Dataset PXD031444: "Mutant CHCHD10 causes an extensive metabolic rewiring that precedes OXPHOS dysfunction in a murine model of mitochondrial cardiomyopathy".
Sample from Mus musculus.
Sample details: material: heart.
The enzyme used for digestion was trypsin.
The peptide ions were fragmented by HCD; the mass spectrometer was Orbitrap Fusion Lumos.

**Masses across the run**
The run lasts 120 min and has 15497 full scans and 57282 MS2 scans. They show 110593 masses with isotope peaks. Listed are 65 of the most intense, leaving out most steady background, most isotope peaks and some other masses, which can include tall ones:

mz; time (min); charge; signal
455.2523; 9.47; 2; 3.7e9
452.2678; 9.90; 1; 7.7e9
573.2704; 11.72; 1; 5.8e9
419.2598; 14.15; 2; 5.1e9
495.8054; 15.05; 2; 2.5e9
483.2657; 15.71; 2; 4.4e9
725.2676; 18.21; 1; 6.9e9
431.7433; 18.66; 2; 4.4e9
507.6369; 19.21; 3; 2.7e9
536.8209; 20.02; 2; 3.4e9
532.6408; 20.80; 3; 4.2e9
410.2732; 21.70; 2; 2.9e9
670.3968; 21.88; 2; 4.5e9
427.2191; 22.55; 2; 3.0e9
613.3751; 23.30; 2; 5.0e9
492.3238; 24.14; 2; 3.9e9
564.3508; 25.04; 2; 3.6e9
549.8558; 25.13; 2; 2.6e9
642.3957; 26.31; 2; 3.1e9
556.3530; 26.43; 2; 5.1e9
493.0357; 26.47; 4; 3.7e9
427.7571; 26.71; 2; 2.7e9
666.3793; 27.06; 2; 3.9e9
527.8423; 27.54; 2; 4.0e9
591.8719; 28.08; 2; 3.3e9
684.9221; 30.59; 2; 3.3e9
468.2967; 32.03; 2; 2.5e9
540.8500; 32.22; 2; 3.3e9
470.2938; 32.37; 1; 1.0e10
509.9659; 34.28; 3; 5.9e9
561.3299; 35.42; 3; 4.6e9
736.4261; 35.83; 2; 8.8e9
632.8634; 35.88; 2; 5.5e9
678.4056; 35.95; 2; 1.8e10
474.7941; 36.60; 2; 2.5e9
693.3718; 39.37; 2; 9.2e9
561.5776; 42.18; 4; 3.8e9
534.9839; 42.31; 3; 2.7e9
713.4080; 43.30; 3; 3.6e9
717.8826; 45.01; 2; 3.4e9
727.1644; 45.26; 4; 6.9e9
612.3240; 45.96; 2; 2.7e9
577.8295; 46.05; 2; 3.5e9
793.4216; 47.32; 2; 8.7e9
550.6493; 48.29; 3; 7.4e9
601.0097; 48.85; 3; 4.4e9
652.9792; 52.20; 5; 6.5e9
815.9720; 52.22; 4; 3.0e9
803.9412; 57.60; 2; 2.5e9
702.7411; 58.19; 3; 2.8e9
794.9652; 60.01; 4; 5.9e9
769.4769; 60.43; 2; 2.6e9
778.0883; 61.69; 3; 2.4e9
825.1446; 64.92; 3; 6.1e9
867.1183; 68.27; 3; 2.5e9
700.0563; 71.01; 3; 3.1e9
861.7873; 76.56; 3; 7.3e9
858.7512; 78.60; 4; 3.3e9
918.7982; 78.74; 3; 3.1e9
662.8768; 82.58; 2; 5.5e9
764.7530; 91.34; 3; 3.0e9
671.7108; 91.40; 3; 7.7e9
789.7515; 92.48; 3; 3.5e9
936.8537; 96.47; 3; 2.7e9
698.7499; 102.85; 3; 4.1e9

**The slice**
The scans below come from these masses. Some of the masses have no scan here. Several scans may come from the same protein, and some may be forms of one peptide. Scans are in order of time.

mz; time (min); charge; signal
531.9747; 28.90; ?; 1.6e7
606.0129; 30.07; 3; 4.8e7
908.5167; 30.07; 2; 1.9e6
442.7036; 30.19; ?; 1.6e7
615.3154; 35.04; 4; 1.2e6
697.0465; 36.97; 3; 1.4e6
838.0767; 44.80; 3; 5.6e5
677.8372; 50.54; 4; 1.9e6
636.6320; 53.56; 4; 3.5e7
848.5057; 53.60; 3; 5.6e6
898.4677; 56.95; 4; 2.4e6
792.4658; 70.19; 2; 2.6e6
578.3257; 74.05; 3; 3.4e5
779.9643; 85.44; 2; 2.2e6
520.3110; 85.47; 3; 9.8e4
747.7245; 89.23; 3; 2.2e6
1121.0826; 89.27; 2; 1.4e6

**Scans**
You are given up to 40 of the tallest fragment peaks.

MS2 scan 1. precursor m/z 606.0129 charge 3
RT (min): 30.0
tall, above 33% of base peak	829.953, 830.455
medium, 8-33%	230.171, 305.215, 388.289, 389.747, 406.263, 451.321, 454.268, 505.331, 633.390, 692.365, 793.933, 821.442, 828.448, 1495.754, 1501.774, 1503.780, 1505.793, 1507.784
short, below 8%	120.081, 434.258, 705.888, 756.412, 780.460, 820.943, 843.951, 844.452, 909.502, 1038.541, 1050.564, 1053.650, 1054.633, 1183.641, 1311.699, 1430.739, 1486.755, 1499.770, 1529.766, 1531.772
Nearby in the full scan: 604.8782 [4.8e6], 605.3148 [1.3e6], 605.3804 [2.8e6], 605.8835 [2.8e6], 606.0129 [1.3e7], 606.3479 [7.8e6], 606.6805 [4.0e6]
Peaks accounted for: 451.321 (y1); 633.390 (b3); 305.215 (intact tag); 406.263 (b1); 389.747 (y4(2+)); 505.331 (b2); 454.268 (y5(2+)); 909.502 (b5); 1183.641 (y7); 780.460 (b4); 120.081 (imm F); 1311.699 (y8); 1038.541 (b6); 705.888 (y9(2+))
Plausible peptides:
- [TMTpro]-TVQFEENGRK[TMTpro]	0.99

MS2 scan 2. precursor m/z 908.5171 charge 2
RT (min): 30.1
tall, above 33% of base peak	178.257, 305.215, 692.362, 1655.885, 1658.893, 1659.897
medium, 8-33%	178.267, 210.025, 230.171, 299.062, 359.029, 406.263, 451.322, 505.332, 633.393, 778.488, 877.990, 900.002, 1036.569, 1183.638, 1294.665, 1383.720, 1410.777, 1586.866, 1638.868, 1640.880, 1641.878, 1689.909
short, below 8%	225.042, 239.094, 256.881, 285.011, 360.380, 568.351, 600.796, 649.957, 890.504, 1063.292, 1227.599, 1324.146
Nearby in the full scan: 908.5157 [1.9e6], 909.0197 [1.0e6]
The same neutral mass as scan 1, at another charge and at about the same time. Recurring here: scan 1's b1, b2, b3, y1 and y7.
Peaks accounted for: 305.215 (intact tag); 406.263 (b1); 900.002 (parent-NH3(2+)); 633.393 (b3); 505.332 (b2); 451.322 (y1); 778.488 (y4); 1410.777 (y9); 1183.638 (y7); 1036.569 (y6); 1294.665 (y8-NH3); 890.504 (y5-NH3)
Plausible peptides:
- [TMTpro]-TVQFEENGRK[TMTpro]	0.99

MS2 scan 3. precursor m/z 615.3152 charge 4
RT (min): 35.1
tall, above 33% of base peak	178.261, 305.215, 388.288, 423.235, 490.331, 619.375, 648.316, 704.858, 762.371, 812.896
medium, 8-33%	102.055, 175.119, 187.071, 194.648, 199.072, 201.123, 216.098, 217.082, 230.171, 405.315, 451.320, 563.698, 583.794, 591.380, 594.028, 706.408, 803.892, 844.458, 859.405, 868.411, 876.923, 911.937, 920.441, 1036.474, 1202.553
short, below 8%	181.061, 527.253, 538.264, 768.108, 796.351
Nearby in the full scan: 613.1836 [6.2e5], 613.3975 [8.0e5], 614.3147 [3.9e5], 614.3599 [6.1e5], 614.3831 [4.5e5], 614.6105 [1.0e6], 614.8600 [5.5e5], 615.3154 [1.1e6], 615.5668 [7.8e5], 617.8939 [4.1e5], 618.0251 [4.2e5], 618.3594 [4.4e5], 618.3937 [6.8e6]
Peaks accounted for: 812.896 (y13(2+)); 490.331 (b2); 704.858 (y11(2+)); 619.375 (b3); 762.371 (y12(2+)); 423.235 (y3); 305.215 (intact tag); 648.316 (y10(2+)); 583.794 (y9(2+)); 175.119 (y1); 868.411 (y14-NH3(2+)); 920.441 (y15(2+)); 216.098 (SQ internal); 102.055 (imm E); 876.923 (y14(2+)); 706.408 (b4); 199.072 (ES-H2O internal); 1036.474 (y8-NH3); 803.892 (y13-H2O(2+)); 591.380 (a3); 187.071 (GE internal); 405.315 (a1); 217.082 (ES internal); 538.264 (y4); 796.351 (y6); 527.253 (y8(2+))
Plausible peptides:
- K[TMTpro]GESQTDIEITREEDFTR	0.99

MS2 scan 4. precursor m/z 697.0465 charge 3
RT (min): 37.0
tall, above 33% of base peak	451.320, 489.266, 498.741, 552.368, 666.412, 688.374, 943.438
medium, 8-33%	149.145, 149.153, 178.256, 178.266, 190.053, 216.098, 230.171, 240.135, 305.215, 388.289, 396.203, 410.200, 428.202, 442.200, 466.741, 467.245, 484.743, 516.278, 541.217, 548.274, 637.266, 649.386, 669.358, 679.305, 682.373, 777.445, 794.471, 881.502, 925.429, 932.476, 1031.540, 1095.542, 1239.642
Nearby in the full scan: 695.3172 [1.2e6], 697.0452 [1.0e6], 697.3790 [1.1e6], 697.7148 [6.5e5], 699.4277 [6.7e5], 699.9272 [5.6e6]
Peaks accounted for: 451.320 (y1); 666.412 (y3); 498.741 (b8(2+)); 552.368 (y2); 548.274 (b9(2+)); 881.502 (y5); 442.200 (b7(2+)); 190.053 (b1); 305.215 (intact tag); 1031.540 (b9-CH4SO); 777.445 (y4-NH3); 649.386 (y3-NH3); 216.098 (SQ internal); 932.476 (b8-CH4SO); 1095.542 (b9); 794.471 (y4)
Plausible peptides:
- [Acetyl]-M[Oxidation]M[Oxidation]GHRPVLVLSQNTK[TMTpro]	0.99

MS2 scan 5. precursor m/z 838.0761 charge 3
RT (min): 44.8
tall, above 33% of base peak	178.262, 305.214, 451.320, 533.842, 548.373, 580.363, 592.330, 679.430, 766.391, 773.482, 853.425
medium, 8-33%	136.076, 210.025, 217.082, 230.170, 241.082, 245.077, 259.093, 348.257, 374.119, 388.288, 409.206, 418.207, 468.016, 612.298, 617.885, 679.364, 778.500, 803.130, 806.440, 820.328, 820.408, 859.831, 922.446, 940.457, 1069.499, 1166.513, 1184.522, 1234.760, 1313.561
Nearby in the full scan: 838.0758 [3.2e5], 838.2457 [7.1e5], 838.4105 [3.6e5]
Peaks accounted for: 305.214 (intact tag); 679.430 (y3); 451.320 (y1); 580.363 (y2); 853.425 (b6); 592.330 (b3); 766.391 (b5); 259.093 (EE internal); 136.076 (imm Y); 1069.499 (b8); 241.082 (EE-H2O internal); 245.077 (ED internal); 1184.522 (b9); 940.457 (b7); 679.364 (b4); 374.119 (EDE internal); 778.500 (y4); 1313.561 (b10); 217.082 (SE internal); 1166.513 (b9-H2O); 922.446 (b7-H2O)
Plausible peptides:
- [TMTpro]-TADSSSSEDEEEYVVEK[TMTpro]	0.99

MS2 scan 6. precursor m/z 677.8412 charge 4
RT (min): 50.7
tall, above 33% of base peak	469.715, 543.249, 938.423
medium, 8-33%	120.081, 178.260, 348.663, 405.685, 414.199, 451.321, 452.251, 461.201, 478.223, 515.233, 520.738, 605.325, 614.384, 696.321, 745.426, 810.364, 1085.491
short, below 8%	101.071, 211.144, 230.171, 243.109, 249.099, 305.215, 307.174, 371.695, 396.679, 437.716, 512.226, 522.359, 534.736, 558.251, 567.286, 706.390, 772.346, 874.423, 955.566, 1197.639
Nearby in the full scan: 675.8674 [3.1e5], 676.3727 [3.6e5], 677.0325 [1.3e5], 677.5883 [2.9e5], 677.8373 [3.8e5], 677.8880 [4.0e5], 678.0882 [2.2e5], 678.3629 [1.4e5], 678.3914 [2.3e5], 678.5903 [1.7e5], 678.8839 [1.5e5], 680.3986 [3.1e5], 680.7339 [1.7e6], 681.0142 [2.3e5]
Peaks accounted for: 120.081 (imm F); 605.325 (b3); 706.390 (y6); 305.215 (intact tag); 101.071 (imm Q)
Plausible peptides:
- [TMTpro]-DGQPYC[Carbamidomethyl]EK[TMTpro]DYHSLFSPR with an M+1 precursor	0.35
- [TMTpro]-ELAPQC[Carbamidomethyl]DVTFM[Oxidation]LSEDGSGK[TMTpro]	0.05
- other	0.60

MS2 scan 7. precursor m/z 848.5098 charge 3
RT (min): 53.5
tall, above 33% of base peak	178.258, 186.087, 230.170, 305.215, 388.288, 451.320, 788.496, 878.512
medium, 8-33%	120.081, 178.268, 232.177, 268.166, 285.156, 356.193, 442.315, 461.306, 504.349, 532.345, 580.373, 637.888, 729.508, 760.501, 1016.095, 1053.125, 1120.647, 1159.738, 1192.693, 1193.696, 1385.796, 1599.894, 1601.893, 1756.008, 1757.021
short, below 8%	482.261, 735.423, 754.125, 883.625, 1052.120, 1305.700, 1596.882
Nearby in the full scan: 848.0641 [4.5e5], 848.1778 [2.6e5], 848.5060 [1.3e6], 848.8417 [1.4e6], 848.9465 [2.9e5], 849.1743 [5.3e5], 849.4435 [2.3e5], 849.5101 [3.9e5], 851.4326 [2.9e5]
Peaks accounted for: 788.496 (b5); 305.215 (intact tag); 878.512 (y10(2+)); 451.320 (y1); 186.087 (b2); 285.156 (b3); 580.373 (y4(2+)); 760.501 (a5); 1757.021 (y10+i); 1756.008 (y10); 268.166 (PGL internal); 442.315 (y2(2+)); 637.888 (y5(2+)); 1159.738 (y4); 120.081 (imm F); 356.193 (b4); 482.261 (PGLVD internal); 883.625 (y2)
Plausible peptides:
- ANVAK[TMTpro]PGLVDDFEK[TMTpro]K[TMTpro]	0.99

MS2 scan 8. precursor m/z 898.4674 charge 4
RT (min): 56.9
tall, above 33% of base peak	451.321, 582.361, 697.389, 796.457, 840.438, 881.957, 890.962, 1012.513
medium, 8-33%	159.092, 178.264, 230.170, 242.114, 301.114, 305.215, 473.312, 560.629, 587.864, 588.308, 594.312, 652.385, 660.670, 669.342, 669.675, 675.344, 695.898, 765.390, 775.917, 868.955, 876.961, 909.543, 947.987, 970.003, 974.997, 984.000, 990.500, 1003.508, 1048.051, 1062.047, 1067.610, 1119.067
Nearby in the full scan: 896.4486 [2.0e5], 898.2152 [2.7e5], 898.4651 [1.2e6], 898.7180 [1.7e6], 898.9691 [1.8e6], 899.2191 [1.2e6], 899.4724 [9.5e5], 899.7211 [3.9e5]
Peaks accounted for: 697.389 (y3); 796.457 (y4); 582.361 (y2); 451.321 (y1); 1012.513 (b12(2+)); 840.438 (b9(2+)); 890.962 (b10(2+)); 881.957 (b10-H2O(2+)); 1062.047 (b13(2+)); 675.344 (b12(3+)); 652.385 (b6(2+)); 984.000 (b11(2+)); 909.543 (y5); 947.987 (y15-NH3(2+)); 159.092 (imm W); 1067.610 (y7); 765.390 (b15(3+)); 1119.067 (b14(2+)); 1003.508 (b12-H2O(2+)); 594.312 (b10(3+)); 974.997 (b11-H2O(2+)); 695.898 (b7(2+)); 305.215 (intact tag); 587.864 (b5(2+)); 473.312 (b3(2+)); 775.917 (b8(2+)); 301.114 (NGE internal); 560.629 (b9(3+))
Plausible peptides:
- [TMTpro]-AK[TMTpro]HTQESC[Carbamidomethyl]ETWGVNGETGTLVDMK[TMTpro]	0.99

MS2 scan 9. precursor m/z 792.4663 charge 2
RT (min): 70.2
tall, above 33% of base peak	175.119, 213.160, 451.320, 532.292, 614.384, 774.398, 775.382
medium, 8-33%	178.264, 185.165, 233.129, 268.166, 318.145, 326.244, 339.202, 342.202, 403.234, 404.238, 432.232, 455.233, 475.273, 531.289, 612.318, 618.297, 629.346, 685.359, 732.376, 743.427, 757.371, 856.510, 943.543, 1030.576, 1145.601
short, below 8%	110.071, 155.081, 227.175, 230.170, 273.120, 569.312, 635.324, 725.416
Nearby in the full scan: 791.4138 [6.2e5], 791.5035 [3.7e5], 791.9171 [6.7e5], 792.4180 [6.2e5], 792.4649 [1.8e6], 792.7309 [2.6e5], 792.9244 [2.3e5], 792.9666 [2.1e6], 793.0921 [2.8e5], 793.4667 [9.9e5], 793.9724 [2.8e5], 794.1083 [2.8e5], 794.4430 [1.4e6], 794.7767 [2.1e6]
Peaks accounted for: 213.160 (b2); 614.384 (y2); 451.320 (y1); 743.427 (y3); 185.165 (a2); 326.244 (b3); 1145.601 (y7); 856.510 (y4); 1030.576 (y6); 943.543 (y5); 342.202 (LLD internal); 725.416 (y3-H2O)
Plausible peptides:
- IVLLDSSLEYK[TMTpro]	0.99

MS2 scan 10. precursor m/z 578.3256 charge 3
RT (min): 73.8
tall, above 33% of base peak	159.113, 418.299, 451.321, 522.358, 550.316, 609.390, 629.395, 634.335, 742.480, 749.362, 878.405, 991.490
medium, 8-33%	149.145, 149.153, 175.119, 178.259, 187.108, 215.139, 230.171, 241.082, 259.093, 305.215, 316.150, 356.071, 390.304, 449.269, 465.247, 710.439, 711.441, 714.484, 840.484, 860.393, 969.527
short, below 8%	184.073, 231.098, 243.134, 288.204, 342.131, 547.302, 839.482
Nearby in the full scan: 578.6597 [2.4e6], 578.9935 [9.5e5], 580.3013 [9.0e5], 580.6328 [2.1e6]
Peaks accounted for: 418.299 (b1); 878.405 (y7); 629.395 (b4); 742.480 (b5); 749.362 (y6); 634.335 (y5); 991.490 (y8); 175.119 (y1); 714.484 (a5); 390.304 (a1); 305.215 (intact tag); 860.393 (y7-H2O); 215.139 (IE-CO internal); 288.204 (y2); 243.134 (IE internal); 547.302 (y4)
Plausible peptides:
- [TMTpro]-IPGGIIEDSC[Carbamidomethyl]VLR	0.99

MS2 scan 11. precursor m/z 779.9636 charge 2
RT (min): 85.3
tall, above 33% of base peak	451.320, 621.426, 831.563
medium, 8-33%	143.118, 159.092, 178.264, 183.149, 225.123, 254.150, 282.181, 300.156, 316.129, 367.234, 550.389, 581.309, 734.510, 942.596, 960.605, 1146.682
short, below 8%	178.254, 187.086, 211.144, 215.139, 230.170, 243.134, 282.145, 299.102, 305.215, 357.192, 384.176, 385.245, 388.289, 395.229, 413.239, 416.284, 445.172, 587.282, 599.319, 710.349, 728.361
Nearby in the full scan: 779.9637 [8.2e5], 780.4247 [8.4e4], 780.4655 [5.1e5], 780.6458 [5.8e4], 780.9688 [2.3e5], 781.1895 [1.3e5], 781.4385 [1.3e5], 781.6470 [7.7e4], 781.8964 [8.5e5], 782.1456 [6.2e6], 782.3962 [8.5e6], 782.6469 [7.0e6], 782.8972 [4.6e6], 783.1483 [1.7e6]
Peaks accounted for: 831.563 (y5); 451.320 (y1); 621.426 (y3); 550.389 (y2); 159.092 (imm W); 225.123 (b2-H2O); 300.156 (b3); 960.605 (y6); 316.129 (WE internal); 1146.682 (y7); 581.309 (b5-H2O); 282.181 (PLA internal); 942.596 (y6-H2O); 183.149 (PL-CO internal); 734.510 (y4); 282.145 (b3-H2O); 305.215 (intact tag); 215.139 (a2); 728.361 (b6); 385.245 (a4); 243.134 (b2); 413.239 (b4); 599.319 (b5); 211.144 (PL internal); 416.284 (y5(2+)); 710.349 (b6-H2O); 357.192 (GIW internal); 395.229 (b4-H2O)
Plausible peptides:
- ELGIWEPLAVK[TMTpro]	0.99

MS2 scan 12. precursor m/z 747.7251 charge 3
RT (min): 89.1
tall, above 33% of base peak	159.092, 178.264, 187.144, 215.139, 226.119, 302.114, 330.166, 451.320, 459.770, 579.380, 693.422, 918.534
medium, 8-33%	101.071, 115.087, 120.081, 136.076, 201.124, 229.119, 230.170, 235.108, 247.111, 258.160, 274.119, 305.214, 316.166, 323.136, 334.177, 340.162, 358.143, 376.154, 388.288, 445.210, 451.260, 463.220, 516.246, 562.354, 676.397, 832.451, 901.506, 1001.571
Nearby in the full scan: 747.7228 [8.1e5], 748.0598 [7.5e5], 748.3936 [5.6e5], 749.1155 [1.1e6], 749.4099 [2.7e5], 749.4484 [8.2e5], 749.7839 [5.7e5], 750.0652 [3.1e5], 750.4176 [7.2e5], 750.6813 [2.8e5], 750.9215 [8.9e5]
Peaks accounted for: 918.534 (y5); 187.144 (a2); 451.320 (y1); 693.422 (y3); 459.770 (y5(2+)); 330.166 (b3); 215.139 (b2); 302.114 (DW internal); 226.119 (PQ internal); 159.092 (imm W); 579.380 (y2); 274.119 (DW-CO internal); 120.081 (imm F); 451.260 (y5-NH3(2+)); 235.108 (SF internal); 229.119 (ID internal); 305.214 (intact tag); 358.143 (EVM[Oxidation]-H2O internal); 562.354 (y2-NH3); 463.220 (SFVE internal); 376.154 (EVM[Oxidation] internal); 1001.571 (y6-CH4SO); 334.177 (VSF internal); 316.166 (VSF-H2O internal); 901.506 (y5-NH3); 676.397 (y3-NH3); 201.124 (ID-CO internal); 516.246 (b4); 247.111 (VM[Oxidation] internal); 101.071 (imm Q); 340.162 (PQN internal)
Plausible peptides:
- TIDWVSFVEVM[Oxidation]PQNQK[TMTpro]	0.90

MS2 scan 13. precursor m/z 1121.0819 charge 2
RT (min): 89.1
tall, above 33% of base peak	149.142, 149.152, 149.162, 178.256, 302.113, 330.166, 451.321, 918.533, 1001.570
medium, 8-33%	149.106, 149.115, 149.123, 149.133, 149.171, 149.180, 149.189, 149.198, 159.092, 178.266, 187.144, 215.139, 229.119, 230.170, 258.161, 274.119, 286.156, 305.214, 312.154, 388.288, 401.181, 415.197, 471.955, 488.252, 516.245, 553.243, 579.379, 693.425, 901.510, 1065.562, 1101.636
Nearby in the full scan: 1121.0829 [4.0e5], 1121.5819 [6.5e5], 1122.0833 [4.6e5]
Same neutral mass as scan 12, in a different charge state and at about the same time. The peaks in common include that scan's b2, b3, b4, y1, y2, y3 and y5.
Peaks accounted for: 918.533 (y5); 330.166 (b3); 451.321 (y1); 302.113 (DW internal); 1001.570 (y6-CH4SO); 159.092 (imm W); 693.425 (y3); 187.144 (a2); 579.379 (y2); 901.510 (y5-NH3); 215.139 (b2); 274.119 (DW-CO internal); 516.245 (b4); 258.161 (WV-CO internal); 488.252 (a4); 312.154 (b3-H2O); 401.181 (DWV internal); 229.119 (ID internal); 1065.562 (y6); 305.214 (intact tag); 415.197 (IDW internal); 286.156 (WV internal)
Plausible peptides:
- TIDWVSFVEVM[Oxidation]PQNQK[TMTpro]	0.99

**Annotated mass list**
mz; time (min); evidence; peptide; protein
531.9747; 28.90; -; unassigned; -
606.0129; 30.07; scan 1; [TMTpro]-TVQFEENGRK[TMTpro]; Cct3
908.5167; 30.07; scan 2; [TMTpro]-TVQFEENGRK[TMTpro]; Cct3
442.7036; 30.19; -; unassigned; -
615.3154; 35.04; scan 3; K[TMTpro]GESQTDIEITREEDFTR; Cct3
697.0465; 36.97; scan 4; [Acetyl]-M[Oxidation]M[Oxidation]GHRPVLVLSQNTK[TMTpro]; Cct3
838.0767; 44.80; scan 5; [TMTpro]-TADSSSSEDEEEYVVEK[TMTpro]; Cbx5
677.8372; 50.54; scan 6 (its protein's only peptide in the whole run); [TMTpro]-DGQPYC[Carbamidomethyl]EK[TMTpro]DYHSLFSPR with an M+1 precursor (only a guess); Pxn, if the peptide is right (rests on one peptide)
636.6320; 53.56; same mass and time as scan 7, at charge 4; ANVAK[TMTpro]PGLVDDFEK[TMTpro]K[TMTpro]; Atp5pd
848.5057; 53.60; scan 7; ANVAK[TMTpro]PGLVDDFEK[TMTpro]K[TMTpro]; Atp5pd
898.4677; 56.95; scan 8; [TMTpro]-AK[TMTpro]HTQESC[Carbamidomethyl]ETWGVNGETGTLVDMK[TMTpro]; Cct3
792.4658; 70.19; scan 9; IVLLDSSLEYK[TMTpro]; Cct3
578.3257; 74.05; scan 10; [TMTpro]-IPGGIIEDSC[Carbamidomethyl]VLR; Cct3
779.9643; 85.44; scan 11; ELGIWEPLAVK[TMTpro]; Cct3
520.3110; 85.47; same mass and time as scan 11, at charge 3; ELGIWEPLAVK[TMTpro]; Cct3
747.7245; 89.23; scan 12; TIDWVSFVEVM[Oxidation]PQNQK[TMTpro]; Atp5pd
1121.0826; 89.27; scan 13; TIDWVSFVEVM[Oxidation]PQNQK[TMTpro]; Atp5pd

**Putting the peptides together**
- Scans 1, 2, 3, 4, 8, 9, 10 and 11: 7 peptides of T-complex protein 1 subunit gamma (Cct3, P80318). These scans cover residues 1-15, 182-191, 204-216, 238-266 and 468-502 of its 545 residues.
- Scans 7, 12 and 13: 2 peptides of ATP synthase peripheral stalk subunit d, mitochondrial (Atp5pd, Q9DCX2). These scans cover residues 10-25 and 59-73 of its 161 residues.